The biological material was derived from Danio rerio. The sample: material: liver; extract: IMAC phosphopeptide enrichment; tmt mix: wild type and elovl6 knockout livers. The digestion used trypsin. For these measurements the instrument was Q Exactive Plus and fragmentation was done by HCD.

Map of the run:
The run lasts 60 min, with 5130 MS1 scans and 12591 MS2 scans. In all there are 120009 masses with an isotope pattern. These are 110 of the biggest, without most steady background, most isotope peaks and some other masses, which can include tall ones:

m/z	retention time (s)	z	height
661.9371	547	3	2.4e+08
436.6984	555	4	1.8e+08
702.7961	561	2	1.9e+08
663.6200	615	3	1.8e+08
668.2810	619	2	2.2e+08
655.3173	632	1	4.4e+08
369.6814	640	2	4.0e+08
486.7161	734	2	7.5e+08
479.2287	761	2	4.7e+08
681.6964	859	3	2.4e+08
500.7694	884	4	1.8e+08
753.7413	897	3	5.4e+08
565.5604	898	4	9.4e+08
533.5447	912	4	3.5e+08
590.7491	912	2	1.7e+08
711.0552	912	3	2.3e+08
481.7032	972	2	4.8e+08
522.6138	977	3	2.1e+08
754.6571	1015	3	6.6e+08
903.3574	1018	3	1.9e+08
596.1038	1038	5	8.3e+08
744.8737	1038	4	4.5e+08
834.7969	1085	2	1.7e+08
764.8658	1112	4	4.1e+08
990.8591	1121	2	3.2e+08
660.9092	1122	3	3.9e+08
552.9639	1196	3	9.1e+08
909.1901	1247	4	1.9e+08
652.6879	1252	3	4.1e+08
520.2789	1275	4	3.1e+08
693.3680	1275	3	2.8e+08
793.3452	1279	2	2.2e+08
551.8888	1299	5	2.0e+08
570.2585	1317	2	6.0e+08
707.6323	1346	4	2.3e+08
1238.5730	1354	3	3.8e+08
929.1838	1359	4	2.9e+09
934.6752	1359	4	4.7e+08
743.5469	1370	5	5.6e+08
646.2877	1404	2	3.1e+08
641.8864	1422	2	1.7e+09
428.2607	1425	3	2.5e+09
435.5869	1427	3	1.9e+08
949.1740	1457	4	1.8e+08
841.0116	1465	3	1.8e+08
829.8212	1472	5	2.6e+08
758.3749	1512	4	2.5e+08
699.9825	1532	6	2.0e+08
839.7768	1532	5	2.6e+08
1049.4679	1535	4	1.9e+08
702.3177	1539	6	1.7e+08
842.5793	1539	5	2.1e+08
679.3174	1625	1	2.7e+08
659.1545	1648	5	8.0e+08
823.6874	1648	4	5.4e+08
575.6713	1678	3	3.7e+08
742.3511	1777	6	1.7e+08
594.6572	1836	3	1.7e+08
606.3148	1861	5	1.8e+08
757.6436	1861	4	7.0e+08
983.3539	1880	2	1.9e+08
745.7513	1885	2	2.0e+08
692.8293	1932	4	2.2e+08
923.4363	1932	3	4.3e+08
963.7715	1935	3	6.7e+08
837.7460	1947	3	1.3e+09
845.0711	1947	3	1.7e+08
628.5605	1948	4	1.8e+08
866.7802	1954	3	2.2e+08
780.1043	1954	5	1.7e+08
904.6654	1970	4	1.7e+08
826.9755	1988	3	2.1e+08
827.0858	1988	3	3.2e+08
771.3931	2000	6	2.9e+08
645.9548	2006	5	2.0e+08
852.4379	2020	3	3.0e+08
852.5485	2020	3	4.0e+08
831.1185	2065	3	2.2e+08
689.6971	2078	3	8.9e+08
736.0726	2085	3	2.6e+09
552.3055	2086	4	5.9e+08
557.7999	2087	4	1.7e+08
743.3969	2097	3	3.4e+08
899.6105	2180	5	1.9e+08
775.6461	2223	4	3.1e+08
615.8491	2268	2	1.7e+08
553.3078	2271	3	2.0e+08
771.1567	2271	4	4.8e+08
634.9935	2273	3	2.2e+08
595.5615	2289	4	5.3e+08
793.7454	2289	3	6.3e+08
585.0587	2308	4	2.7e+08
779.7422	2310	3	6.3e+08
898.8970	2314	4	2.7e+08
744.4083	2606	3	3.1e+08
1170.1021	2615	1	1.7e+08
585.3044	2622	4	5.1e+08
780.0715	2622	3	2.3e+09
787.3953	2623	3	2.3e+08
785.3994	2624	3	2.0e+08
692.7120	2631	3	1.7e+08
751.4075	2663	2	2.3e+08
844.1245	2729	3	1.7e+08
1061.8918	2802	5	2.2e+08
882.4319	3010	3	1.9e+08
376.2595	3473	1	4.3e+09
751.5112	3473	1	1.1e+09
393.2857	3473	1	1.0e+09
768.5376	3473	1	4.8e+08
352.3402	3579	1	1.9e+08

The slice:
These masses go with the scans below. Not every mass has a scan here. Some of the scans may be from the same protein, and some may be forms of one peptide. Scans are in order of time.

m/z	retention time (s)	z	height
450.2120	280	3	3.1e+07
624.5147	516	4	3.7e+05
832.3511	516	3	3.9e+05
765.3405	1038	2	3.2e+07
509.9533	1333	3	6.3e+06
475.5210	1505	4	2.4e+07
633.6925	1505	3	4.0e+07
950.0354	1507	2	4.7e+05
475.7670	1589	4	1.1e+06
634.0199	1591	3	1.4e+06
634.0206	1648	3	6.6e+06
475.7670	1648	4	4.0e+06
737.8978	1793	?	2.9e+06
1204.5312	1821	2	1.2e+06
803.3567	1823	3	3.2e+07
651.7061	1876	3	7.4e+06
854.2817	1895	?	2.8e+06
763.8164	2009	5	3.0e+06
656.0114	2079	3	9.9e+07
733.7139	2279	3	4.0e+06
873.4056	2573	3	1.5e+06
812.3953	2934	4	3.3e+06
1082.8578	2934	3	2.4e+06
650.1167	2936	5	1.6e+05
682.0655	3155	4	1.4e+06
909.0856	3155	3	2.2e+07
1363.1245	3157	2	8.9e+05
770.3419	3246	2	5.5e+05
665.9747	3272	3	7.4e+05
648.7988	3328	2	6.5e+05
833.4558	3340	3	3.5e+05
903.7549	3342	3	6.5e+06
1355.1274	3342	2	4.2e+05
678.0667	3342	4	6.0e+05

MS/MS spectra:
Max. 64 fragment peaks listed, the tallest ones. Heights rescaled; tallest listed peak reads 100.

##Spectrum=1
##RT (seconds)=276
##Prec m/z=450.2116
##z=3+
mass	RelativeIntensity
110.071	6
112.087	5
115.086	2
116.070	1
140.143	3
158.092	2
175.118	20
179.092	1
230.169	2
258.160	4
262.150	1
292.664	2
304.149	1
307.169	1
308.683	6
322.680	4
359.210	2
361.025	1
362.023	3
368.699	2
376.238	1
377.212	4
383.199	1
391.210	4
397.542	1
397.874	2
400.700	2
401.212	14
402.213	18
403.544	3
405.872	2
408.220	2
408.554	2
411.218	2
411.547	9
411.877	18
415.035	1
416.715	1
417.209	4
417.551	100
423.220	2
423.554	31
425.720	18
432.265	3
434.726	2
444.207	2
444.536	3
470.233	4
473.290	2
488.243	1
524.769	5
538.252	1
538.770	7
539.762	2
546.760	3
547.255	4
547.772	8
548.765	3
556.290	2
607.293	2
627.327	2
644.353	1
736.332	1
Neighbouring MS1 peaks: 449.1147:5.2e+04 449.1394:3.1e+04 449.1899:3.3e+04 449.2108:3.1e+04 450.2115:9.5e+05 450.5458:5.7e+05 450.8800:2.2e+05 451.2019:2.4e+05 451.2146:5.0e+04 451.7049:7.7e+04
Candidate sequences:
* (+229.16)-EREHS(+79.97)PER, probability 0.80
From: Proline-rich coiled-coil 2A (prrc2a, A0A2R8PXX5), if the peptide is right
Peaks accounted for: y(1) at 175.118 | y(3) at 401.212 | b(1) at 359.210 | b(2)++ at 258.160 | b(3) at 644.353 | b(3)++ at 322.680 | b(4)++ at 391.210 | y(1)-NH3 at 158.092 | y(3)-H2O at 383.199 | y(4)-H3PO4 at 470.233 | y(5)-H3PO4 at 607.293 | y(5)-H3PO4++ at 304.149 | y(6)-H3PO4 at 736.332 | b(3)-NH3 at 627.327 | b(5)-H3PO4++ at 425.720 | b(7)-H3PO4++ at 538.770 | prec-H3PO4+++ at 417.551 | prec-H2O+++ at 444.207 | prec-NH3+++ at 444.536 | Imm-H at 110.071 | Imm-R-NH3 at 112.087 | tag ion at 230.169

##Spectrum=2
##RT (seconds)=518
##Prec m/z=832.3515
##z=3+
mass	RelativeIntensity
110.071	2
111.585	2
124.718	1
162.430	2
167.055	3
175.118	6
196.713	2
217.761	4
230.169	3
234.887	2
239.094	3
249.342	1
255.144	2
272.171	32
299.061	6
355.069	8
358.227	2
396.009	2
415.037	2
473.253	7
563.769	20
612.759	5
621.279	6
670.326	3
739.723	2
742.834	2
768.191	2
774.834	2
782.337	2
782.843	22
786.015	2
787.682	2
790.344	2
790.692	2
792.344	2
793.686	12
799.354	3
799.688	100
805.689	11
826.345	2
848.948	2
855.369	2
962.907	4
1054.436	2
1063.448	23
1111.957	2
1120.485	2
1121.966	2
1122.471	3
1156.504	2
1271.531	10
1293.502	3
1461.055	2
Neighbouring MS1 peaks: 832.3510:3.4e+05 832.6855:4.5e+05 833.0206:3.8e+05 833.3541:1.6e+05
Candidate sequences:
* (+229.16)-QDSSADHGEN(+0.98)GRGGEAGS(+79.97)GGSPR, probability 0.90
From: Ubiquitin carboxyl-terminal hydrolase 24 (usp24, F1Q6K1)
Peaks accounted for: y(1) at 175.118 | y(2) at 272.171 | y(13)++ at 612.759 | b(1) at 358.227 | b(2) at 473.253 | b(9) at 1156.504 | b(10) at 1271.531 | b(12)++ at 742.834 | y(2)-NH3 at 255.144 | y(8)-H3PO4 at 670.326 | y(13)-H3PO4++ at 563.769 | y(14)-H3PO4++ at 621.279 | y(17)-H3PO4++ at 782.843 | b(15)-H2O++ at 855.369 | b(18)-H3PO4++ at 962.907 | b(21)-H3PO4++ at 1063.448 | prec-H3PO4+++ at 799.688 | prec-H2O+++ at 826.345 | Imm-H at 110.071 | tag ion at 230.169

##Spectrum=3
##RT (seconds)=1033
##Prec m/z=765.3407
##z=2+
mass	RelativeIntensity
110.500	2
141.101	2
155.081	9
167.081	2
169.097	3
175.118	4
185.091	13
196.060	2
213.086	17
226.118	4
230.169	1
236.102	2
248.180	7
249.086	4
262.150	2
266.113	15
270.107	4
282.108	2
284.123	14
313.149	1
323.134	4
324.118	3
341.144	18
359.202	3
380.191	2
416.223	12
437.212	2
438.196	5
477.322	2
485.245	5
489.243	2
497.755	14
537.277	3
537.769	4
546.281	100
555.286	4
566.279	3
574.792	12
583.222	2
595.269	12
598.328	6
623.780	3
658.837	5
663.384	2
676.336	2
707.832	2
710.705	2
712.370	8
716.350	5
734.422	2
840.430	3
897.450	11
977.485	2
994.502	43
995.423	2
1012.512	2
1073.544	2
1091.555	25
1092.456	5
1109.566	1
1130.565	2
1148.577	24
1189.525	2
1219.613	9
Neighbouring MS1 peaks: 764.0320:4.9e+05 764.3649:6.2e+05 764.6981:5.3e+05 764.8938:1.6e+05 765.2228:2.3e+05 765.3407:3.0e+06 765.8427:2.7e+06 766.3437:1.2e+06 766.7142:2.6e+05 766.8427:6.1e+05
Candidate sequences: no confident match

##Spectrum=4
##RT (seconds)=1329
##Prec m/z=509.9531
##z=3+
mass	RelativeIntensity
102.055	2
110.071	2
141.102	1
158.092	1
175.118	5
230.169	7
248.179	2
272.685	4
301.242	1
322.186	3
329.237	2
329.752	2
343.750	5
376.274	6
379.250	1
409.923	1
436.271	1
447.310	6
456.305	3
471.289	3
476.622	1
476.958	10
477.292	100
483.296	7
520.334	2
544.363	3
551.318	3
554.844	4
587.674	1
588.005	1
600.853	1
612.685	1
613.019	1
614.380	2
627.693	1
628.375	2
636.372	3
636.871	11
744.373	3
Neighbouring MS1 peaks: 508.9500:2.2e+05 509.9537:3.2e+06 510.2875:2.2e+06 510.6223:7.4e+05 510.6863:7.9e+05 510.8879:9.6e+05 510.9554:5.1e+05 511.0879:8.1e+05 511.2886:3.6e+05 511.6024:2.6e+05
Candidate sequences:
* (+229.16)-VK(+229.16)PQQS(+79.97)FR, probability 0.99
From: IQ motif-containing GTPase-activating protein 2 (iqgap2, A2CE93)
Peaks accounted for: y(1) at 175.118 | y(2) at 322.186 | b(1) at 329.237 | b(2)++ at 343.750 | b(4)++ at 456.305 | b(5)++ at 520.334 | y(1)-NH3 at 158.092 | y(6)-H3PO4 at 744.373 | y(7)-H3PO4++ at 551.318 | b(6)-H3PO4++ at 554.844 | b(7)-H3PO4++ at 628.375 | a(1) at 301.242 | prec-H3PO4+++ at 477.292 | tag ion at 230.169

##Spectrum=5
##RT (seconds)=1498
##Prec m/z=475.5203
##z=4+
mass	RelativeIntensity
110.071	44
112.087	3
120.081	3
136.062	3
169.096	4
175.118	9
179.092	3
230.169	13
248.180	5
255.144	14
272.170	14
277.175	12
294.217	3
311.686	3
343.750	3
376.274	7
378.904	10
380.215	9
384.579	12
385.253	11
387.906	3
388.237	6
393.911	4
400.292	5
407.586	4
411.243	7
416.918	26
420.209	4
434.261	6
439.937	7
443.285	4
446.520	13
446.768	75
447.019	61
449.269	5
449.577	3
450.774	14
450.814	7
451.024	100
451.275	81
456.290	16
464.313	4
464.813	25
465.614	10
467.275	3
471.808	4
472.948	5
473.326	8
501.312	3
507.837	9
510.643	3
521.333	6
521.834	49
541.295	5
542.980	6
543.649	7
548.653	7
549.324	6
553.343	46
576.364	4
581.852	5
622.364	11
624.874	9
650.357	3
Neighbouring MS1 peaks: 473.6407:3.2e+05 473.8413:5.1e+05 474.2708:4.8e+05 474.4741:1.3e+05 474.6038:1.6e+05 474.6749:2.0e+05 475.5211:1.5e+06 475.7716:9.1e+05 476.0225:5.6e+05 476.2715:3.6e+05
Candidate sequences:
* (+229.16)-K(+229.16)VLENHS(+79.97)PAIPR, probability 0.99
From: Ankyrin-1a isoform X1 (ank1a, A0AC58JII7)
Peaks accounted for: y(1) at 175.118 | y(2) at 272.170 | y(3) at 385.253 | y(4) at 456.290 | y(5) at 553.343 | y(5)++ at 277.175 | b(1)++ at 294.217 | b(2)++ at 343.750 | b(3)++ at 400.292 | b(4)++ at 464.813 | b(5)++ at 521.834 | b(6)+++ at 393.911 | b(7)+++ at 449.577 | y(2)-NH3 at 255.144 | y(6)-H3PO4 at 622.364 | y(6)-H3PO4++ at 311.686 | y(7)-H3PO4++ at 380.215 | b(6)-NH3++ at 581.852 | b(7)-H3PO4++ at 624.874 | prec-H3PO4++++ at 451.024 | PA internal at 169.096 | Imm-H at 110.071 | Imm-R-NH3 at 112.087 | tag ion at 230.169 | prec-H3PO4++++ isotope at 451.275

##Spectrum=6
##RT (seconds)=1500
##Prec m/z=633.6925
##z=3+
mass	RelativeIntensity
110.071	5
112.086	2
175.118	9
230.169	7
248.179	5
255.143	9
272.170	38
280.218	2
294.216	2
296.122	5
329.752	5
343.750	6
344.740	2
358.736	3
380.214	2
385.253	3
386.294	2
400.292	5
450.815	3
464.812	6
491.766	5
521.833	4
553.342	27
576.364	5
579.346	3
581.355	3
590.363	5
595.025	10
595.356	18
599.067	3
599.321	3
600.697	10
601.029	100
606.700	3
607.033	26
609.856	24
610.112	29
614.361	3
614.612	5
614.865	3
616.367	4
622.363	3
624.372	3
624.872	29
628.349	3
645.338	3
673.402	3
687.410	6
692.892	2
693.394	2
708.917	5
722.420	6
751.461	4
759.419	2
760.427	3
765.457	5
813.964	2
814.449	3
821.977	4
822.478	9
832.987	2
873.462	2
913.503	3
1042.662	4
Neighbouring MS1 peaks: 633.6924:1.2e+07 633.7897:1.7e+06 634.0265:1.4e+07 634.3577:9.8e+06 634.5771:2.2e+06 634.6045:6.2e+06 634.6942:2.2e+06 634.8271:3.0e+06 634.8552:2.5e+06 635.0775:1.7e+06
Same neutral mass as scan 5, at another charge and at about the same time. Recurring here: scan 5's b(2)++, b(3)++, b(4)++, b(5)++, y(1), y(2), y(3) and y(5).
Candidate sequences:
* (+229.16)-K(+229.16)VLENHS(+79.97)PAIPR, probability 0.99
From: Ankyrin-1a isoform X1 (ank1a, A0AC58JII7)
Peaks accounted for: y(1) at 175.118 | y(2) at 272.170 | y(3) at 385.253 | y(5) at 553.342 | b(1)++ at 294.216 | b(2)++ at 343.750 | b(3)++ at 400.292 | b(4)++ at 464.812 | b(5) at 1042.662 | b(5)++ at 521.833 | b(6)++ at 590.363 | b(10)++ at 814.449 | y(2)-NH3 at 255.143 | y(6)-H3PO4 at 622.363 | y(7)-H3PO4 at 759.419 | y(7)-H3PO4++ at 380.214 | y(8)-H3PO4 at 873.462 | b(6)-H2O++ at 581.355 | b(7)-H3PO4++ at 624.872 | b(8)-H3PO4++ at 673.402 | b(9)-H3PO4++ at 708.917 | b(10)-H3PO4++ at 765.457 | prec-H3PO4+++ at 601.029 | Imm-H at 110.071 | Imm-R-NH3 at 112.086 | tag ion at 230.169

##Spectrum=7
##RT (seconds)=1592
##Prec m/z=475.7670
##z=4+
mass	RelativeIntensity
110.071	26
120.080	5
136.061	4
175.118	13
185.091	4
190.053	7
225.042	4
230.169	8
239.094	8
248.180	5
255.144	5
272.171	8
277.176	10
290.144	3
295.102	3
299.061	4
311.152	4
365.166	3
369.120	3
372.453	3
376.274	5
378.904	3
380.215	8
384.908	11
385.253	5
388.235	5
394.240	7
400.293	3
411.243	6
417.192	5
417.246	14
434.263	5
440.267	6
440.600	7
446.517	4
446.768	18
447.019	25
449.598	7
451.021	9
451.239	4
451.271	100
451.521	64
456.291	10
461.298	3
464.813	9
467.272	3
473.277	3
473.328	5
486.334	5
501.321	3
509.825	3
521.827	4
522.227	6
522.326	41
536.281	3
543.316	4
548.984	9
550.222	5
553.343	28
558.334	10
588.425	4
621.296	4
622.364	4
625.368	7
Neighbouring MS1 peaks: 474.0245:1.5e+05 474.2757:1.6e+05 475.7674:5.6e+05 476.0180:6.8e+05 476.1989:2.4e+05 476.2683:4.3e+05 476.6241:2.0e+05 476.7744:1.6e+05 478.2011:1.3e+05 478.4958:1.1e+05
Against scan 6, this peptide measures about 0.98 Da heavier. The peaks in common include that scan's b(3)++, b(4)++, y(1), y(2), y(3) and y(5). Shifted by that mass, divided by the ion's charge: that scan's b(5)++ to 522.326.
Candidate sequences:
* (+229.16)-K(+229.16)VLEN(+0.98)HS(+79.97)PAIPR, probability 0.85
From: Ankyrin-1a isoform X1 (ank1a, A0AC58JII7)
Peaks accounted for: y(1) at 175.118 | y(2) at 272.171 | y(3) at 385.253 | y(4) at 456.291 | y(5) at 553.343 | y(5)++ at 277.176 | b(3)++ at 400.293 | b(4)++ at 464.813 | b(5)++ at 522.326 | b(6)+++ at 394.240 | y(2)-NH3 at 255.144 | y(6)-H3PO4 at 622.364 | y(7)-H3PO4++ at 380.215 | b(7)-H3PO4++ at 625.368 | prec-H3PO4++++ at 451.271 | Imm-H at 110.071 | tag ion at 230.169 | prec-H3PO4++++ isotope at 451.521

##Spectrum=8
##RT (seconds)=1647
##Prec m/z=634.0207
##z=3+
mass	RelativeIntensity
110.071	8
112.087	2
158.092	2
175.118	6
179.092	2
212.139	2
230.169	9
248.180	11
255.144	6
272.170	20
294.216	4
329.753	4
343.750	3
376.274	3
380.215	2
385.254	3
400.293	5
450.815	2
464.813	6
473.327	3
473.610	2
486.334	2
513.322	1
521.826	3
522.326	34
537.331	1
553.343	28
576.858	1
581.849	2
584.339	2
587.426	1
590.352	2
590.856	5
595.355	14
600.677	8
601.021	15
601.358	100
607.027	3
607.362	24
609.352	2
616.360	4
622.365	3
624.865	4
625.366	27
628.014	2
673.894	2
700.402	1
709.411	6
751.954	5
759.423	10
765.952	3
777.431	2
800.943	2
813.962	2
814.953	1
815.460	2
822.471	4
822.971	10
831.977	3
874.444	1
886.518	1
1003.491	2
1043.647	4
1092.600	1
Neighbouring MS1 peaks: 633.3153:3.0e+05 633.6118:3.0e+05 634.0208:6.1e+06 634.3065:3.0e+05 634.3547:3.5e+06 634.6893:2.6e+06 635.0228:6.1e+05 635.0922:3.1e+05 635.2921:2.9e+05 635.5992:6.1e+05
Same neutral mass as scan 7, at another charge. The peaks in common include that scan's b(3)++, b(4)++, b(5)++, y(1), y(2), y(3) and y(5).
Candidate sequences:
* (+229.16)-K(+229.16)VLEN(+0.98)HS(+79.97)PAIPR, probability 0.90
From: Ankyrin-1a isoform X1 (ank1a, A0AC58JII7)
Peaks accounted for: y(1) at 175.118 | y(2) at 272.170 | y(3) at 385.254 | y(5) at 553.343 | b(1) at 587.426 | b(1)++ at 294.216 | b(2)++ at 343.750 | b(3)++ at 400.293 | b(4)++ at 464.813 | b(5) at 1043.647 | b(5)++ at 522.326 | b(6)++ at 590.856 | y(1)-NH3 at 158.092 | y(2)-NH3 at 255.144 | y(6)-H3PO4 at 622.365 | y(7)-H3PO4 at 759.423 | y(7)-H3PO4++ at 380.215 | y(8)-H3PO4 at 874.444 | y(9)-H3PO4 at 1003.491 | b(5)-H2O++ at 513.322 | b(6)-H2O++ at 581.849 | b(7)-H3PO4++ at 625.366 | b(8)-H3PO4++ at 673.894 | b(9)-H3PO4++ at 709.411 | b(10)-H3PO4++ at 765.952 | prec-H3PO4+++ at 601.358 | prec-H2O+++ at 628.014 | Imm-H at 110.071 | Imm-R-NH3 at 112.087 | tag ion at 230.169

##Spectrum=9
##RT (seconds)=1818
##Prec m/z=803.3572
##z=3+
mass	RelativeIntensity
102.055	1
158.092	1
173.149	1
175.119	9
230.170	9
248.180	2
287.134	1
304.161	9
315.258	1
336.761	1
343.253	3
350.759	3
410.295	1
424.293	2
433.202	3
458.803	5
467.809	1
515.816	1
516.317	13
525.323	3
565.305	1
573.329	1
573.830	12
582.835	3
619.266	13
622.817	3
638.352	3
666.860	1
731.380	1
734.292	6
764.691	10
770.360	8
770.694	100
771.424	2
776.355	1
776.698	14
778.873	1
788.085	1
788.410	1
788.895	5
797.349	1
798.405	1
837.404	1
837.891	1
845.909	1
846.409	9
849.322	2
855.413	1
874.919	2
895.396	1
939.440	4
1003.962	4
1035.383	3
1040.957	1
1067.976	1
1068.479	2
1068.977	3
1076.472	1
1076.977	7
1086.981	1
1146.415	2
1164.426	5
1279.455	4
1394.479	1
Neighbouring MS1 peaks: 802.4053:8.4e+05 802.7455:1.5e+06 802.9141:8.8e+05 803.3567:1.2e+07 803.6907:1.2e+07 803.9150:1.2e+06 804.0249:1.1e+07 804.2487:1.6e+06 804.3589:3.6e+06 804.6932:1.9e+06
Candidate sequences:
* (+229.16)-LK(+229.16)FS(+79.97)DDEGEDDGEEER, probability 0.99
From: Proline-rich coiled-coil 2A (prrc2a, A0A2R8PXX5)
Peaks accounted for: y(1) at 175.119 | y(2) at 304.161 | y(3) at 433.202 | y(5) at 619.266 | y(6) at 734.292 | y(7) at 849.322 | y(9) at 1035.383 | y(10) at 1164.426 | y(11) at 1279.455 | y(12) at 1394.479 | b(1) at 343.253 | b(2)++ at 350.759 | b(3)++ at 424.293 | b(5)++ at 565.305 | b(6)++ at 622.817 | b(10)++ at 837.891 | b(11)++ at 895.396 | y(1)-NH3 at 158.092 | y(2)-NH3 at 287.134 | y(10)-H2O at 1146.415 | b(4)-H3PO4++ at 458.803 | b(5)-H3PO4++ at 516.317 | b(6)-H3PO4++ at 573.830 | b(7)-H3PO4++ at 638.352 | b(8)-H3PO4++ at 666.860 | b(9)-H3PO4++ at 731.380 | b(10)-H3PO4++ at 788.895 | b(11)-H3PO4++ at 846.409 | b(12)-H3PO4++ at 874.919 | b(13)-H3PO4++ at 939.440 | b(14)-H3PO4++ at 1003.962 | b(15)-H3PO4++ at 1068.479 | a(1) at 315.258 | prec-H3PO4+++ at 770.694 | prec-H2O+++ at 797.349 | Imm-E at 102.055 | tag ion at 230.170 | b(15)-H3PO4++ isotope at 1068.977

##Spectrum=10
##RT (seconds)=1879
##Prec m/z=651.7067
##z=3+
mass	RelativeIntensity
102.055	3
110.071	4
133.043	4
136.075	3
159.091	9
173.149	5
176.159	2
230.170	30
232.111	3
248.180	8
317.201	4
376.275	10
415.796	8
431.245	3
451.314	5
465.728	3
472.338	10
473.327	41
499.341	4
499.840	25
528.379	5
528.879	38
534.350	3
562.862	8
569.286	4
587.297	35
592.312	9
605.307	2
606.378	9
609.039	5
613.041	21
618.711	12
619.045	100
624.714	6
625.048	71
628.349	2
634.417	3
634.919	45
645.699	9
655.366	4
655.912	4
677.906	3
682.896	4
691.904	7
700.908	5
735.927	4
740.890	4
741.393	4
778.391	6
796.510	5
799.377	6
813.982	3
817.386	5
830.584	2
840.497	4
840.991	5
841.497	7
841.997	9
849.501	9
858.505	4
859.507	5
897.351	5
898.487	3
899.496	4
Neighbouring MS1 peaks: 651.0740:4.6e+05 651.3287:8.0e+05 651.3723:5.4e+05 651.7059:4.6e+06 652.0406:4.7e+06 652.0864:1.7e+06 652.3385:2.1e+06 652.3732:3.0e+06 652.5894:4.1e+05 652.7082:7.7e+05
Candidate sequences:
* (+229.16)-SNSS(+79.97)PDILK(+229.16)PK(+229.16), probability 0.90
* (+229.16)-SNS(+79.97)SPDILK(+229.16)PK(+229.16), probability 0.10
The site of the modification is ambiguous.
From: Probable JmjC domain-containing histone demethylation protein 2C (jmjd1cb, A0A8M3AY68)
Peaks accounted for (first sequence): y(1) at 376.275 | y(2) at 473.327 | y(3) at 830.584 | y(3)++ at 415.796 | y(4)++ at 472.338 | y(5)++ at 528.879 | y(7)++ at 634.919 | b(1) at 317.201 | b(2) at 431.245 | b(6) at 897.351 | b(9)++ at 740.890 | b(4)-H3PO4 at 587.297 | b(6)-H3PO4 at 799.377 | b(9)-H3PO4++ at 691.904 | prec-H3PO4+++ at 619.045 | prec-H2O+++ at 645.699 | PDILK(+229.16) internal at 796.510 | tag ion at 230.170 | b(9)++ isotope at 741.393

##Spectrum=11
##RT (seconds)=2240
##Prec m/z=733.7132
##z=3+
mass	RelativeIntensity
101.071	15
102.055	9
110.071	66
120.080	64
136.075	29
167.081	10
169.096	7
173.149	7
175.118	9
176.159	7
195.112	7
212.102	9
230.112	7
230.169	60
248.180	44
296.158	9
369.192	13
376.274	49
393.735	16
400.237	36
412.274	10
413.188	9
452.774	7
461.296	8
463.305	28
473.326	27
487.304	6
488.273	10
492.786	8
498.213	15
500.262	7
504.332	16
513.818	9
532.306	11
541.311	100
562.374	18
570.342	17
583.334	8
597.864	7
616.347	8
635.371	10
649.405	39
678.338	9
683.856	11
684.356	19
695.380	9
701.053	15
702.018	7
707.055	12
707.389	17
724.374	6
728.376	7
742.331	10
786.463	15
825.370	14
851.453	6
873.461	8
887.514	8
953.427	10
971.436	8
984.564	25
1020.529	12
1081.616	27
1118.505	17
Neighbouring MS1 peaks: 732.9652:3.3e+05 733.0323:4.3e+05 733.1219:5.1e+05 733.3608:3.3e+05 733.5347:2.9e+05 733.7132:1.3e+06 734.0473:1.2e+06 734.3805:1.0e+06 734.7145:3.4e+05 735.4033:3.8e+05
Candidate sequences:
* (+229.16)-TS(+79.97)PFTQFPPTHSVSK(+229.16), probability 0.90
* (+229.16)-T(+79.97)SPFTQFPPTHSVSK(+229.16), probability 0.05
The site of the modification is ambiguous.
From: Ran-binding protein 3a isoform X1 (ranbp3a, A0AC58GPP8)
Peaks accounted for (first sequence): y(1) at 376.274 | y(2) at 463.305 | y(3) at 562.374 | y(4) at 649.405 | y(5) at 786.463 | y(5)++ at 393.735 | y(6) at 887.514 | y(7) at 984.564 | y(7)++ at 492.786 | y(8) at 1081.616 | y(8)++ at 541.311 | y(13)++ at 851.453 | b(2) at 498.213 | b(4) at 742.331 | b(6) at 971.436 | b(7) at 1118.505 | y(8)-H2O++ at 532.306 | b(2)-H3PO4 at 400.237 | b(5)-H2O at 825.370 | b(6)-H3PO4 at 873.461 | b(6)-H2O at 953.427 | b(7)-H3PO4 at 1020.529 | prec-H3PO4+++ at 701.053 | PP internal at 195.112 | TQ-H2O internal at 212.102 | TQ internal at 230.112 | PPT internal at 296.158 | Imm-Q at 101.071 | Imm-H at 110.071 | Imm-F at 120.080 | tag ion at 230.169

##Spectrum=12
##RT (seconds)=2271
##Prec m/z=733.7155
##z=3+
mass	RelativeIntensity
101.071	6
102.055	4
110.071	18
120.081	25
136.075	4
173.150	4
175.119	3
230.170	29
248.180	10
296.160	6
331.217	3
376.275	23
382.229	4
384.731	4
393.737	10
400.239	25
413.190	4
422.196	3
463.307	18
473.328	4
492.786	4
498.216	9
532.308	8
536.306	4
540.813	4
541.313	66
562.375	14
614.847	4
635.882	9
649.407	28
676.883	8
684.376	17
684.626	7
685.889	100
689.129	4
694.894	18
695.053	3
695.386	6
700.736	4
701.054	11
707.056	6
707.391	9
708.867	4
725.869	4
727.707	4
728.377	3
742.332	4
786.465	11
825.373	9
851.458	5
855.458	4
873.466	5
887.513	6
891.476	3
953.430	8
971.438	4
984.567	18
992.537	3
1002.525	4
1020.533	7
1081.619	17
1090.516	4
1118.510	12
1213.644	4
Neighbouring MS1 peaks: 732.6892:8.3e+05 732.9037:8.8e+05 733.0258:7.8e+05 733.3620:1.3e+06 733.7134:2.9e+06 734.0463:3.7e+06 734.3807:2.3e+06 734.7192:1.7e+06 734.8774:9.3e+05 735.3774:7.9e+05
The same precursor as scan 11. Recurring here: that scan's y(5), y(5)++, y(6), y(7), y(7)++, y(8), y(8)++ and y(13)++.
Candidate sequences:
* (+229.16)-TS(+79.97)PFTQFPPTHSVSK(+229.16), probability 0.99
From: Ran-binding protein 3a isoform X1 (ranbp3a, A0AC58GPP8)
Peaks accounted for: y(1) at 376.275 | y(2) at 463.307 | y(3) at 562.375 | y(4) at 649.407 | y(5) at 786.465 | y(5)++ at 393.737 | y(6) at 887.513 | y(7) at 984.567 | y(7)++ at 492.786 | y(8) at 1081.619 | y(8)++ at 541.313 | y(9)++ at 614.847 | y(13)++ at 851.458 | b(1) at 331.217 | b(2) at 498.216 | b(4) at 742.332 | b(6) at 971.438 | b(7) at 1118.510 | y(5)-H2O++ at 384.731 | y(8)-H2O++ at 532.308 | b(2)-H3PO4 at 400.239 | b(5)-H2O at 825.373 | b(6)-H3PO4 at 873.466 | b(6)-H2O at 953.430 | b(7)-H3PO4 at 1020.533 | a(7) at 1090.516 | prec-H3PO4+++ at 701.054 | prec-H2O+++ at 727.707 | PPT internal at 296.160 | Imm-Q at 101.071 | Imm-H at 110.071 | Imm-F at 120.081 | tag ion at 230.170

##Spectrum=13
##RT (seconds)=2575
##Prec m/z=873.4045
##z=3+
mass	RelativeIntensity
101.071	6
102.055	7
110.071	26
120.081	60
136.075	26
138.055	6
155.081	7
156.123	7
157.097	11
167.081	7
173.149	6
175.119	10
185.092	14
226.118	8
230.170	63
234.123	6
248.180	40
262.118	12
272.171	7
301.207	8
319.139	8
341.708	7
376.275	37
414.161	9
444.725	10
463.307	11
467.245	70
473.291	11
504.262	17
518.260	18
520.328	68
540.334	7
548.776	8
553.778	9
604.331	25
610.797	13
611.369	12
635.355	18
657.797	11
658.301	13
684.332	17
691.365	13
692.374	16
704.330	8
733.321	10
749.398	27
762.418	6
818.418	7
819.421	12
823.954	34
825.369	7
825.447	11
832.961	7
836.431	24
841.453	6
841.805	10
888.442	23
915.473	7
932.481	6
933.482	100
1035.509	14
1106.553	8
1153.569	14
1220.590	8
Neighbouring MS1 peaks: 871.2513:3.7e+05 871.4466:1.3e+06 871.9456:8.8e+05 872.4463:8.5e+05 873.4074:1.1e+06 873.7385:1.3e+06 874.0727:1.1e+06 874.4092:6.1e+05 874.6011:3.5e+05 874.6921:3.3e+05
Candidate sequences:
* (+229.16)-ATAMSQS(+79.97)FANFGYPSGGN(+0.98)GSK(+229.16), probability 0.90
From: WD repeat-containing protein 47b isoform X1 (wdr47b, A0AC58IEV1)
Peaks accounted for: y(1) at 376.275 | y(2) at 463.307 | y(3) at 520.328 | y(4) at 635.355 | y(5) at 692.374 | y(6) at 749.398 | y(7) at 836.431 | y(8) at 933.482 | y(8)++ at 467.245 | y(9)++ at 548.776 | y(10) at 1153.569 | b(1) at 301.207 | b(3) at 473.291 | b(4) at 604.331 | b(5) at 691.365 | b(6) at 819.421 | y(7)-H2O at 818.418 | y(8)-H2O at 915.473 | b(7)-H3PO4 at 888.442 | b(8)-H3PO4 at 1035.509 | b(9)-H3PO4 at 1106.553 | b(10)-H3PO4 at 1220.590 | PS-CO internal at 157.097 | PS-H2O internal at 167.081 | PS internal at 185.092 | NF-CO internal at 234.123 | NF internal at 262.118 | NFG internal at 319.139 | PSGGN(+0.98) internal at 414.161 | Imm-Q at 101.071 | Imm-F at 120.081 | Imm-Y at 136.075 | tag ion at 230.170

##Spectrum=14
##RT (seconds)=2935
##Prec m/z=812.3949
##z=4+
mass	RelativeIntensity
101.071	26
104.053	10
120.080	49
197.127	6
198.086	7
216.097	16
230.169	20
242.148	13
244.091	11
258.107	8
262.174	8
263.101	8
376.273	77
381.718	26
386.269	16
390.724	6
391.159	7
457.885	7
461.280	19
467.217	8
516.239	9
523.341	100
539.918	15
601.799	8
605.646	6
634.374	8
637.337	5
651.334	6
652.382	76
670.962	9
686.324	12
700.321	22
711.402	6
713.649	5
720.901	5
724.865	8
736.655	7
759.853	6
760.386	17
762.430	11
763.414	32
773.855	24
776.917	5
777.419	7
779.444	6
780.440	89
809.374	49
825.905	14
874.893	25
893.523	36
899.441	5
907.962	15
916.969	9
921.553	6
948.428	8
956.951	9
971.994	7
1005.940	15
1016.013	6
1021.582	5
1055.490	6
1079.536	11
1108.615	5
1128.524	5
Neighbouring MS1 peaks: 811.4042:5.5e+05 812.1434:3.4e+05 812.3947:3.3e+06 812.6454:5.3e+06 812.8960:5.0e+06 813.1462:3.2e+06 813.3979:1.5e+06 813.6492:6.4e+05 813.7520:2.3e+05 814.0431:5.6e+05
Candidate sequences:
* (+229.16)-RPQRAT(+79.97)S(+79.97)NVFAMFDQSQIQEFK(+229.16), probability 0.99
From: Uncharacterized protein isoform X1 (myl9a, A0AC58IJP4)
Peaks accounted for: y(1) at 376.273 | y(2) at 523.341 | y(2)++ at 262.174 | y(3) at 652.382 | y(4) at 780.440 | y(4)++ at 390.724 | y(5) at 893.523 | y(6) at 1021.582 | y(7) at 1108.615 | b(1) at 386.269 | b(9)++ at 700.321 | b(9)+++ at 467.217 | b(10)++ at 773.855 | b(10)+++ at 516.239 | b(11)++ at 809.374 | b(11)+++ at 539.918 | b(12)++ at 874.893 | b(13)++ at 948.428 | b(14)++ at 1005.940 | b(14)+++ at 670.962 | b(15)+++ at 713.649 | y(3)-H2O at 634.374 | y(4)-H2O at 762.430 | y(4)-NH3 at 763.414 | y(4)-H2O++ at 381.718 | b(6)-H3PO4 at 921.553 | b(6)-H3PO4++ at 461.280 | b(8)-H3PO4++ at 601.799 | b(9)-H3PO4++ at 651.334 | b(10)-H3PO4++ at 724.865 | b(11)-H3PO4++ at 760.386 | b(12)-H3PO4++ at 825.905 | b(13)-H3PO4++ at 899.441 | b(14)-H3PO4++ at 956.951 | b(17)-H3PO4++ at 1128.524 | QS-H2O internal at 198.086 | QS internal at 216.097 | QI internal at 242.148 | DQ internal at 244.091 | QE internal at 258.107 | FD internal at 263.101 | FDQ internal at 391.159 | Imm-Q at 101.071 | Imm-M at 104.053 | Imm-F at 120.080 | tag ion at 230.169

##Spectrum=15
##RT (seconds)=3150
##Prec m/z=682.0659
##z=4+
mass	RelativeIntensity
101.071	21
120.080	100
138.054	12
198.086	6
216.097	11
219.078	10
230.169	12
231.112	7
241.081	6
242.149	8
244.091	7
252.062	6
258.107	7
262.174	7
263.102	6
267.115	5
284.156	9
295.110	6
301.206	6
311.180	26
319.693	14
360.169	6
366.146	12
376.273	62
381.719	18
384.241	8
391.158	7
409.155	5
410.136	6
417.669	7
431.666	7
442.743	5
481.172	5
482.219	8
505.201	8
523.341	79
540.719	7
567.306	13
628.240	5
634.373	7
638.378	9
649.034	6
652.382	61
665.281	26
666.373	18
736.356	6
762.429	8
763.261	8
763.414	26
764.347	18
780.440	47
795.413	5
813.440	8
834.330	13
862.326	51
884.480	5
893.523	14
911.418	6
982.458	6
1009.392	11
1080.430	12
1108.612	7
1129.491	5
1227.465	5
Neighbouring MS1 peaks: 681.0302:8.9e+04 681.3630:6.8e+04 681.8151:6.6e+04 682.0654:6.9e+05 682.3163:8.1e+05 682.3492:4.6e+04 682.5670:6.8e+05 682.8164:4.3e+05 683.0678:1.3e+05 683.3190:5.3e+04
Relative to scan 14, the neutral mass is about 521.32 Da lighter. The peaks in common include scan 14's y(1), y(2), y(2)++, y(3), y(4), y(5) and y(7).
Candidate sequences:
* (+229.16)-AT(+79.97)S(+79.97)NVFAM(+15.99)FDQSQIQEFK(+229.16), probability 0.99
From: Uncharacterized protein isoform X1 (myl9a, A0AC58IJP4)
Peaks accounted for: y(1) at 376.273 | y(2) at 523.341 | y(2)++ at 262.174 | y(3) at 652.382 | y(4) at 780.440 | y(5) at 893.523 | y(7) at 1108.612 | b(1) at 301.206 | b(2) at 482.219 | b(4) at 763.261 | b(5) at 862.326 | b(6) at 1009.392 | b(7) at 1080.430 | b(8) at 1227.465 | y(3)-H2O at 634.373 | y(4)-H2O at 762.429 | y(4)-NH3 at 763.414 | y(4)-H2O++ at 381.719 | b(2)-H3PO4 at 384.241 | b(4)-H3PO4 at 665.281 | b(5)-H3PO4 at 764.347 | b(6)-H3PO4 at 911.418 | b(7)-H3PO4 at 982.458 | b(8)-H3PO4 at 1129.491 | a(5) at 834.330 | QS-H2O internal at 198.086 | QS internal at 216.097 | AM(+15.99) internal at 219.078 | QI internal at 242.149 | DQ internal at 244.091 | QE internal at 258.107 | FD internal at 263.102 | M(+15.99)F-CO internal at 267.115 | M(+15.99)F internal at 295.110 | FAM(+15.99) internal at 366.146 | FDQ internal at 391.158 | M(+15.99)FD internal at 410.136 | AM(+15.99)FD internal at 481.172 | Imm-Q at 101.071 | Imm-F at 120.080 | tag ion at 230.169

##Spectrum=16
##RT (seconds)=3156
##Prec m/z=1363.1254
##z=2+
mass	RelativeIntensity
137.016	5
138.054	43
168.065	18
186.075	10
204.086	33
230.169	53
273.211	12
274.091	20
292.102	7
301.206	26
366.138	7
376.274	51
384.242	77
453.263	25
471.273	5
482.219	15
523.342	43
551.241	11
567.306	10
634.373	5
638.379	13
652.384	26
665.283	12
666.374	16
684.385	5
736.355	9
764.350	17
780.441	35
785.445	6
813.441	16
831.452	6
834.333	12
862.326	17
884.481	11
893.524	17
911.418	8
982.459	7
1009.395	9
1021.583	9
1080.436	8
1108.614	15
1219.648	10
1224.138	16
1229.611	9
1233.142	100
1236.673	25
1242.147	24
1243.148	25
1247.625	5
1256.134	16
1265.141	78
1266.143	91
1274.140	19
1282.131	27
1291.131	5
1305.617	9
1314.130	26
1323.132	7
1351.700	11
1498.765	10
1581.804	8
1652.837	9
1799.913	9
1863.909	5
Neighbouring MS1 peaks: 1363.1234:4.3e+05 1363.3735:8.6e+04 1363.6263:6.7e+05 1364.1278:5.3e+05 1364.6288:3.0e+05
Same neutral mass as scan 15, in a different charge state and at about the same time. Recurring here: scan 15's b(6), b(7), y(1), y(2), y(3), y(4), y(5) and y(7).
Candidate sequences:
* (+229.16)-AT(+79.97)S(+79.97)NVFAM(+15.99)FDQSQIQEFK(+229.16), probability 0.99
From: Uncharacterized protein isoform X1 (myl9a, A0AC58IJP4)
Peaks accounted for: y(1) at 376.274 | y(2) at 523.342 | y(3) at 652.384 | y(4) at 780.441 | y(5) at 893.524 | y(6) at 1021.583 | y(7) at 1108.614 | y(8) at 1236.673 | y(9) at 1351.700 | y(10) at 1498.765 | y(13) at 1863.909 | b(1) at 301.206 | b(2) at 482.219 | b(5) at 862.326 | b(6) at 1009.395 | b(7) at 1080.436 | y(3)-H2O at 634.373 | y(8)-NH3 at 1219.648 | y(11)-CH4SO at 1581.804 | y(12)-CH4SO at 1652.837 | y(13)-CH4SO at 1799.913 | b(2)-H3PO4 at 384.242 | b(3)-H3PO4 at 551.241 | b(4)-H3PO4 at 665.283 | b(5)-H3PO4 at 764.350 | b(6)-H3PO4 at 911.418 | b(7)-H3PO4 at 982.459 | a(1) at 273.211 | a(5) at 834.333 | prec-H3PO4++ at 1314.130 | tag ion at 230.169

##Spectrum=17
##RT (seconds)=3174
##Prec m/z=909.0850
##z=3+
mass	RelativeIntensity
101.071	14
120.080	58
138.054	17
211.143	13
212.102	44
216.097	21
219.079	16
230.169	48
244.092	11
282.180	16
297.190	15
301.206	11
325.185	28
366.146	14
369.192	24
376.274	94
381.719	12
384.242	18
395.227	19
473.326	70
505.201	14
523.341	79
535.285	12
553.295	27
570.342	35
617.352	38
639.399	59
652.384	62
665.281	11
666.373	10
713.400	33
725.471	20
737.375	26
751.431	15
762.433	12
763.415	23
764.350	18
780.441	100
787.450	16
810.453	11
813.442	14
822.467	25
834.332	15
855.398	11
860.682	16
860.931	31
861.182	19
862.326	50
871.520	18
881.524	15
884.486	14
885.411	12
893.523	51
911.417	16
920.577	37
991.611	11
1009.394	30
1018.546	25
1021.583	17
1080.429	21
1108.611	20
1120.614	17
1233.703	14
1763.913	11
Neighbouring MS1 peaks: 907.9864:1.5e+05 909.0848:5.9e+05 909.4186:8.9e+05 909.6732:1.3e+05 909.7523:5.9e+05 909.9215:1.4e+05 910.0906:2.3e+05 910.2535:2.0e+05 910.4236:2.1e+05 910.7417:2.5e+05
The same neutral mass as scan 15, in a different charge state and at about the same time. Shared peaks include that scan's b(6), b(7), y(1), y(2), y(3), y(4), y(5) and y(7).
Candidate sequences:
* (+229.16)-AT(+79.97)S(+79.97)NVFAM(+15.99)FDQSQIQEFK(+229.16), probability 0.99
From: Uncharacterized protein isoform X1 (myl9a, A0AC58IJP4)
Peaks accounted for: y(1) at 376.274 | y(2) at 523.341 | y(3) at 652.384 | y(4) at 780.441 | y(5) at 893.523 | y(6) at 1021.583 | y(7) at 1108.611 | b(1) at 301.206 | b(5) at 862.326 | b(6) at 1009.394 | b(7) at 1080.429 | y(4)-H2O at 762.433 | y(4)-NH3 at 763.415 | y(4)-H2O++ at 381.719 | b(2)-H3PO4 at 384.242 | b(4)-H3PO4 at 665.281 | b(5)-H3PO4 at 764.350 | b(6)-H3PO4 at 911.417 | a(5) at 834.332 | QS internal at 216.097 | AM(+15.99) internal at 219.079 | DQ internal at 244.092 | FAM(+15.99) internal at 366.146 | Imm-Q at 101.071 | Imm-F at 120.080 | tag ion at 230.169

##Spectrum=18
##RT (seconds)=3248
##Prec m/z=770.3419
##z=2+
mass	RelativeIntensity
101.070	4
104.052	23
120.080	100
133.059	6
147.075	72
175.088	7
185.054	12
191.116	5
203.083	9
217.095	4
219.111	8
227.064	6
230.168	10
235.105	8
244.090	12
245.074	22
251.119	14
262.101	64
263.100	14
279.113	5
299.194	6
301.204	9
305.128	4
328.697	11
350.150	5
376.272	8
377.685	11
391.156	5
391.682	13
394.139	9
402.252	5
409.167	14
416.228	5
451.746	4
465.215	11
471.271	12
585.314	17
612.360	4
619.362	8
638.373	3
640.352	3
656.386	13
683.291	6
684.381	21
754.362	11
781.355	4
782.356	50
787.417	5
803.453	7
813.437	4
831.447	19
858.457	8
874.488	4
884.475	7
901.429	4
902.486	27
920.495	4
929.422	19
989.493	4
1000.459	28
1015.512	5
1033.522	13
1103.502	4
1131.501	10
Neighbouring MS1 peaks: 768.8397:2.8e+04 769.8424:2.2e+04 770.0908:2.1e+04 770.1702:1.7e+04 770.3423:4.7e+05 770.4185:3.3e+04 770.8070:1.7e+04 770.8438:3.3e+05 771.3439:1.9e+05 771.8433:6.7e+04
Candidate sequences:
* (+229.16)-ATS(+79.97)NVFAMFDQ, probability 0.98
From: Uncharacterized protein isoform X1 (myl9a, A0AC58IJP4)
Peaks accounted for: y(1) at 147.075 | y(2) at 262.101 | y(3) at 409.167 | b(1) at 301.204 | b(2) at 402.252 | b(4) at 683.291 | b(5) at 782.356 | b(6) at 929.422 | b(7) at 1000.459 | b(8) at 1131.501 | y(2)-H2O at 244.090 | y(2)-NH3 at 245.074 | y(3)-H2O at 391.156 | b(3)-H3PO4 at 471.271 | b(4)-H3PO4 at 585.314 | b(5)-H3PO4 at 684.381 | b(6)-H3PO4 at 831.447 | b(7)-H3PO4 at 902.486 | b(8)-H3PO4 at 1033.522 | a(5) at 754.362 | a(6) at 901.429 | a(8) at 1103.502 | AM-CO internal at 175.088 | FA-CO internal at 191.116 | AM internal at 203.083 | FA internal at 219.111 | FD-CO internal at 235.105 | MF-CO internal at 251.119 | FD internal at 263.100 | MF internal at 279.113 | FAM internal at 350.150 | MFD internal at 394.139 | Imm-Q at 101.070 | Imm-M at 104.052 | Imm-F at 120.080 | tag ion at 230.168

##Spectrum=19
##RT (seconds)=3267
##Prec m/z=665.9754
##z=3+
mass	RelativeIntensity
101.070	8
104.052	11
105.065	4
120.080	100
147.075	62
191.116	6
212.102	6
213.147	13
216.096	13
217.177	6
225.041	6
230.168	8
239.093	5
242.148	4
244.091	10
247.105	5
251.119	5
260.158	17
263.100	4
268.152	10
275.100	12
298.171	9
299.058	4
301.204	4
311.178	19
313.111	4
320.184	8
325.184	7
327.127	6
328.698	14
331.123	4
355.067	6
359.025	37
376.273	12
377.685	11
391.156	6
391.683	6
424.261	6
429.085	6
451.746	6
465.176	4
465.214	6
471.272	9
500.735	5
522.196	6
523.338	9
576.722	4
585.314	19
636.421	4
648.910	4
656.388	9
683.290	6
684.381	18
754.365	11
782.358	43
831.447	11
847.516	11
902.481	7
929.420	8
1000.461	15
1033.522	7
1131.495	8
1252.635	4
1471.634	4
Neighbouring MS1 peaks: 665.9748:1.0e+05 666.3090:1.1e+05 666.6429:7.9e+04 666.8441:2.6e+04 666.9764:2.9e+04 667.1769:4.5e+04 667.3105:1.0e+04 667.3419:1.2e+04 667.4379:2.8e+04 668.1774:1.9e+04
Compared with scan 18, this peptide measures about 456.24 Da heavier. Recurring here: that scan's b(1), b(4), b(5), b(6), b(7), b(8) and y(1).
Candidate sequences:
* (+229.16)-ATS(+79.97)NVFAMFDQSQIQ, probability 0.70
* (+229.16)-AT(+79.97)SNVFAMFDQSQIQ, probability 0.25
The site of the modification is ambiguous.
From: Uncharacterized protein isoform X1 (myl9a, A0AC58IJP4)
Peaks accounted for (first sequence): y(1) at 147.075 | y(2) at 260.158 | b(1) at 301.204 | b(4) at 683.290 | b(5) at 782.358 | b(6) at 929.420 | b(7) at 1000.461 | b(8) at 1131.495 | y(2)-H2O at 242.148 | b(3)-H3PO4 at 471.272 | b(4)-H3PO4 at 585.314 | b(5)-H3PO4 at 684.381 | b(6)-H3PO4 at 831.447 | b(7)-H3PO4 at 902.481 | b(8)-H3PO4 at 1033.522 | a(5) at 754.365 | QS internal at 216.096 | DQ internal at 244.091 | FD internal at 263.100 | DQS-H2O internal at 313.111 | DQS internal at 331.123 | FDQ internal at 391.156 | AMFD internal at 465.176 | MFDQ internal at 522.196 | Imm-Q at 101.070 | Imm-M at 104.052 | Imm-F at 120.080 | tag ion at 230.168

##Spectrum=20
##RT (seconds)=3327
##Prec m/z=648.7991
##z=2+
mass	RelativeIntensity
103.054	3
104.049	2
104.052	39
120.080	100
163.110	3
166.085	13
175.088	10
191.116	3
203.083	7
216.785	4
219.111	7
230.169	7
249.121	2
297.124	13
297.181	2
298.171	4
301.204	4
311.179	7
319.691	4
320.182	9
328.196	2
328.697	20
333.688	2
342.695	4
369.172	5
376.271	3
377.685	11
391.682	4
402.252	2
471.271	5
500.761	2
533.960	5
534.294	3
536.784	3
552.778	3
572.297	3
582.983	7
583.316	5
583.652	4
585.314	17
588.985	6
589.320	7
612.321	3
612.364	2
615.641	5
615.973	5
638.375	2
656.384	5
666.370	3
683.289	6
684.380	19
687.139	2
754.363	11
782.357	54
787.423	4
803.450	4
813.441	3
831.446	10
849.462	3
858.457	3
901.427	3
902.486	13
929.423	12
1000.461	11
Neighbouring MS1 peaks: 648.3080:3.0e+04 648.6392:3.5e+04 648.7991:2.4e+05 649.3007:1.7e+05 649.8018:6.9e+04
Compared with scan 18, this peptide measures about 243.09 Da lighter. The peaks in common include that scan's b(1), b(2), b(4), b(5), b(6) and b(7). Shifted by that mass: scan 18's y(3) to 166.085 (y(1) here).
Candidate sequences:
* (+229.16)-ATS(+79.97)NVFAMF, probability 0.98
From: Uncharacterized protein isoform X1 (myl9a, A0AC58IJP4)
Peaks accounted for: y(1) at 166.085 | y(2) at 297.124 | b(1) at 301.204 | b(2) at 402.252 | b(4) at 683.289 | b(5) at 782.357 | b(6) at 929.423 | b(7) at 1000.461 | b(3)-H3PO4 at 471.271 | b(4)-H3PO4 at 585.314 | b(5)-H3PO4 at 684.380 | b(6)-H3PO4 at 831.446 | b(7)-H3PO4 at 902.486 | a(5) at 754.363 | a(6) at 901.427 | AM-CO internal at 175.088 | FA-CO internal at 191.116 | AM internal at 203.083 | FA internal at 219.111 | Imm-M at 104.052 | Imm-F at 120.080 | tag ion at 230.169

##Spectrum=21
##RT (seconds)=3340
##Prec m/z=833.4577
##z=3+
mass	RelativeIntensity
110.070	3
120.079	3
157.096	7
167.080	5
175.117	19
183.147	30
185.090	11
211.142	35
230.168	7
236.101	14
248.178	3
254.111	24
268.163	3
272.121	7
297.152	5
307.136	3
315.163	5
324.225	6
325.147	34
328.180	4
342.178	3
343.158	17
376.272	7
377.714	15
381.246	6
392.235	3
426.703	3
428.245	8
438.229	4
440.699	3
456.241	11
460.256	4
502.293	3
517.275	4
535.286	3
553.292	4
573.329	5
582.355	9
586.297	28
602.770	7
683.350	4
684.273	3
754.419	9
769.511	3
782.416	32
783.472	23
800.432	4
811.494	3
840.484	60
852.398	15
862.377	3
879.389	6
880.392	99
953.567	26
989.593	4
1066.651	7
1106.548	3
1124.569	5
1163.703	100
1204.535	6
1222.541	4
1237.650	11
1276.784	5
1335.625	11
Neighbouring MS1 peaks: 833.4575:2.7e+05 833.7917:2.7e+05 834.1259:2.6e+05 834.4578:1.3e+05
Candidate sequences:
* (+229.16)-TEGS(+79.97)PVPSSALPLIGPLAVIDR, probability 0.99
From: Zinc finger protein 462 isoform X1 (znf462, A0AC58IBT6)
Peaks accounted for: y(1) at 175.117 | y(4) at 502.293 | y(5) at 573.329 | y(7)++ at 392.235 | y(8) at 840.484 | y(9) at 953.567 | y(10) at 1066.651 | y(11) at 1163.703 | y(11)++ at 582.355 | y(12) at 1276.784 | b(2) at 460.256 | b(3) at 517.275 | b(4) at 684.273 | b(6) at 880.392 | b(10) at 1222.541 | b(11) at 1335.625 | b(4)-H3PO4 at 586.297 | b(5)-H3PO4 at 683.350 | b(6)-H3PO4 at 782.416 | b(6)-H2O at 862.377 | b(10)-H3PO4 at 1124.569 | b(10)-H2O at 1204.535 | b(11)-H3PO4 at 1237.650 | a(6) at 852.398 | PS-CO internal at 157.096 | PS-H2O internal at 167.080 | LP-CO internal at 183.147 | PS internal at 185.090 | LP internal at 211.142 | PSS-H2O internal at 254.111 | IGP internal at 268.163 | PSS internal at 272.121 | LPL internal at 324.225 | PSSA internal at 343.158 | PLIG internal at 381.246 | PSSAL internal at 456.241 | PSSALP internal at 553.292 | tag ion at 230.168

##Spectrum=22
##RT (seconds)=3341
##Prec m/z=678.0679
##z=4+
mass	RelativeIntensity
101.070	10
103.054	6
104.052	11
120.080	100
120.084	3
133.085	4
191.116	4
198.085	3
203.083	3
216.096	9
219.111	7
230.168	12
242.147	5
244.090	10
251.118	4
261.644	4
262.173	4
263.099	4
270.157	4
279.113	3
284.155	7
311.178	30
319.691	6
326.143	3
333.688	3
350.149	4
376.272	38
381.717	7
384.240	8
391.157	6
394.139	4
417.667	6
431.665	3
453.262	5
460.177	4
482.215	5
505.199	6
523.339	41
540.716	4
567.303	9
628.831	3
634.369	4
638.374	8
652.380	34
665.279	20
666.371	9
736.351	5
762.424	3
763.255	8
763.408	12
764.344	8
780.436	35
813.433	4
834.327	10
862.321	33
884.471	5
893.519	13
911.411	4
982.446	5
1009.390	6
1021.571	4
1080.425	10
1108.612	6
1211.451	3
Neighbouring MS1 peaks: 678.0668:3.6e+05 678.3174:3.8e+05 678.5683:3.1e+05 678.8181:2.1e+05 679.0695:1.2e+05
Compared with scan 17, this peptide measures about 15.99 Da lighter. The peaks in common include that scan's b(7), y(1), y(2), y(3), y(4), y(5), y(6) and y(7).
Candidate sequences:
* (+229.16)-AT(+79.97)S(+79.97)NVFAMFDQSQIQEFK(+229.16), probability 0.99
From: Uncharacterized protein isoform X1 (myl9a, A0AC58IJP4)
Peaks accounted for: y(1) at 376.272 | y(2) at 523.339 | y(2)++ at 262.173 | y(3) at 652.380 | y(4) at 780.436 | y(5) at 893.519 | y(6) at 1021.571 | y(7) at 1108.612 | b(2) at 482.215 | b(4) at 763.255 | b(5) at 862.321 | b(6) at 1009.390 | b(7) at 1080.425 | y(3)-H2O at 634.369 | y(4)-H2O at 762.424 | y(4)-NH3 at 763.408 | y(4)-H2O++ at 381.717 | b(2)-H3PO4 at 384.240 | b(4)-H3PO4 at 665.279 | b(5)-H3PO4 at 764.344 | b(6)-H3PO4 at 911.411 | b(7)-H3PO4 at 982.446 | a(5) at 834.327 | FA-CO internal at 191.116 | QS-H2O internal at 198.085 | AM internal at 203.083 | QS internal at 216.096 | FA internal at 219.111 | QI internal at 242.147 | DQ internal at 244.090 | MF-CO internal at 251.118 | FD internal at 263.099 | MF internal at 279.113 | FAM internal at 350.149 | FDQ internal at 391.157 | MFD internal at 394.139 | Imm-Q at 101.070 | Imm-M at 104.052 | Imm-F at 120.080 | tag ion at 230.168

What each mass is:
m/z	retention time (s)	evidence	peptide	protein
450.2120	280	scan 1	(+229.16)-EREHS(+79.97)PER (uncertain)	prrc2a, if the peptide is right
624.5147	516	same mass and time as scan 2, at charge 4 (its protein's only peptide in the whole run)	(+229.16)-QDSSADHGEN(+0.98)GRGGEAGS(+79.97)GGSPR	usp24 (rests on one peptide)
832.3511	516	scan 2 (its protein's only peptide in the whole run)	(+229.16)-QDSSADHGEN(+0.98)GRGGEAGS(+79.97)GGSPR	usp24 (rests on one peptide)
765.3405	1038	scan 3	unlabelled	-
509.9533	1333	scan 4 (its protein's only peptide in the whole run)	(+229.16)-VK(+229.16)PQQS(+79.97)FR	iqgap2 (rests on one peptide)
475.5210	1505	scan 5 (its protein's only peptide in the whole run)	(+229.16)-K(+229.16)VLENHS(+79.97)PAIPR	ank1a (rests on one peptide)
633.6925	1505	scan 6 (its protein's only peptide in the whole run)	(+229.16)-K(+229.16)VLENHS(+79.97)PAIPR	ank1a (rests on one peptide)
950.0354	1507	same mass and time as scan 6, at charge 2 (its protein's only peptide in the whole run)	(+229.16)-K(+229.16)VLENHS(+79.97)PAIPR	ank1a (rests on one peptide)
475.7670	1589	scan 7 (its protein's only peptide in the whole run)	(+229.16)-K(+229.16)VLEN(+0.98)HS(+79.97)PAIPR	ank1a (rests on one peptide)
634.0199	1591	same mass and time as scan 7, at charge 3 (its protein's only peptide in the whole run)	(+229.16)-K(+229.16)VLEN(+0.98)HS(+79.97)PAIPR	ank1a (rests on one peptide)
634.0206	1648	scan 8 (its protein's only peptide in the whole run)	(+229.16)-K(+229.16)VLEN(+0.98)HS(+79.97)PAIPR	ank1a (rests on one peptide)
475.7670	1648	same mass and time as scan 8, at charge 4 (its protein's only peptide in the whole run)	(+229.16)-K(+229.16)VLEN(+0.98)HS(+79.97)PAIPR	ank1a (rests on one peptide)
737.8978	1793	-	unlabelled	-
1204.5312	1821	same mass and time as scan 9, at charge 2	(+229.16)-LK(+229.16)FS(+79.97)DDEGEDDGEEER	prrc2a
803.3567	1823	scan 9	(+229.16)-LK(+229.16)FS(+79.97)DDEGEDDGEEER	prrc2a
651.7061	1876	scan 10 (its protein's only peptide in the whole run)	(+229.16)-SNSS(+79.97)PDILK(+229.16)PK(+229.16) (site uncertain)	jmjd1cb (rests on one peptide)
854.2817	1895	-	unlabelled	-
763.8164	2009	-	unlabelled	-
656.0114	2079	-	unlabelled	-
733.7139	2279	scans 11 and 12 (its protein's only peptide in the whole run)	(+229.16)-TS(+79.97)PFTQFPPTHSVSK(+229.16)	ranbp3a (rests on one peptide)
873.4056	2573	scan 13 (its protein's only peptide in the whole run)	(+229.16)-ATAMSQS(+79.97)FANFGYPSGGN(+0.98)GSK(+229.16)	wdr47b (rests on one peptide)
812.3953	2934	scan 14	(+229.16)-RPQRAT(+79.97)S(+79.97)NVFAMFDQSQIQEFK(+229.16)	myl9a
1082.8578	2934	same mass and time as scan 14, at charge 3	(+229.16)-RPQRAT(+79.97)S(+79.97)NVFAMFDQSQIQEFK(+229.16)	myl9a
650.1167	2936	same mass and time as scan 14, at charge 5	(+229.16)-RPQRAT(+79.97)S(+79.97)NVFAMFDQSQIQEFK(+229.16)	myl9a
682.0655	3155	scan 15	(+229.16)-AT(+79.97)S(+79.97)NVFAM(+15.99)FDQSQIQEFK(+229.16)	myl9a
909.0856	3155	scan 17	(+229.16)-AT(+79.97)S(+79.97)NVFAM(+15.99)FDQSQIQEFK(+229.16)	myl9a
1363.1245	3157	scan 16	(+229.16)-AT(+79.97)S(+79.97)NVFAM(+15.99)FDQSQIQEFK(+229.16)	myl9a
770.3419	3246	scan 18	(+229.16)-ATS(+79.97)NVFAMFDQ	myl9a
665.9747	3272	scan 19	(+229.16)-ATS(+79.97)NVFAMFDQSQIQ (site uncertain)	myl9a
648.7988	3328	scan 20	(+229.16)-ATS(+79.97)NVFAMF	myl9a
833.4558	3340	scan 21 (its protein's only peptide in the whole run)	(+229.16)-TEGS(+79.97)PVPSSALPLIGPLAVIDR	znf462 (rests on one peptide)
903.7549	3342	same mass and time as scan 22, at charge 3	(+229.16)-AT(+79.97)S(+79.97)NVFAMFDQSQIQEFK(+229.16)	myl9a
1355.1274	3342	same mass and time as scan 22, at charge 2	(+229.16)-AT(+79.97)S(+79.97)NVFAMFDQSQIQEFK(+229.16)	myl9a
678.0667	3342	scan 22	(+229.16)-AT(+79.97)S(+79.97)NVFAMFDQSQIQEFK(+229.16)	myl9a

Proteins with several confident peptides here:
- Scans 14, 15, 16, 17, 18, 19, 20 and 22: 5 peptides of Uncharacterized protein isoform X1 (myl9a, A0AC58IJP4). These scans cover residues 15-36 of its 174 residues.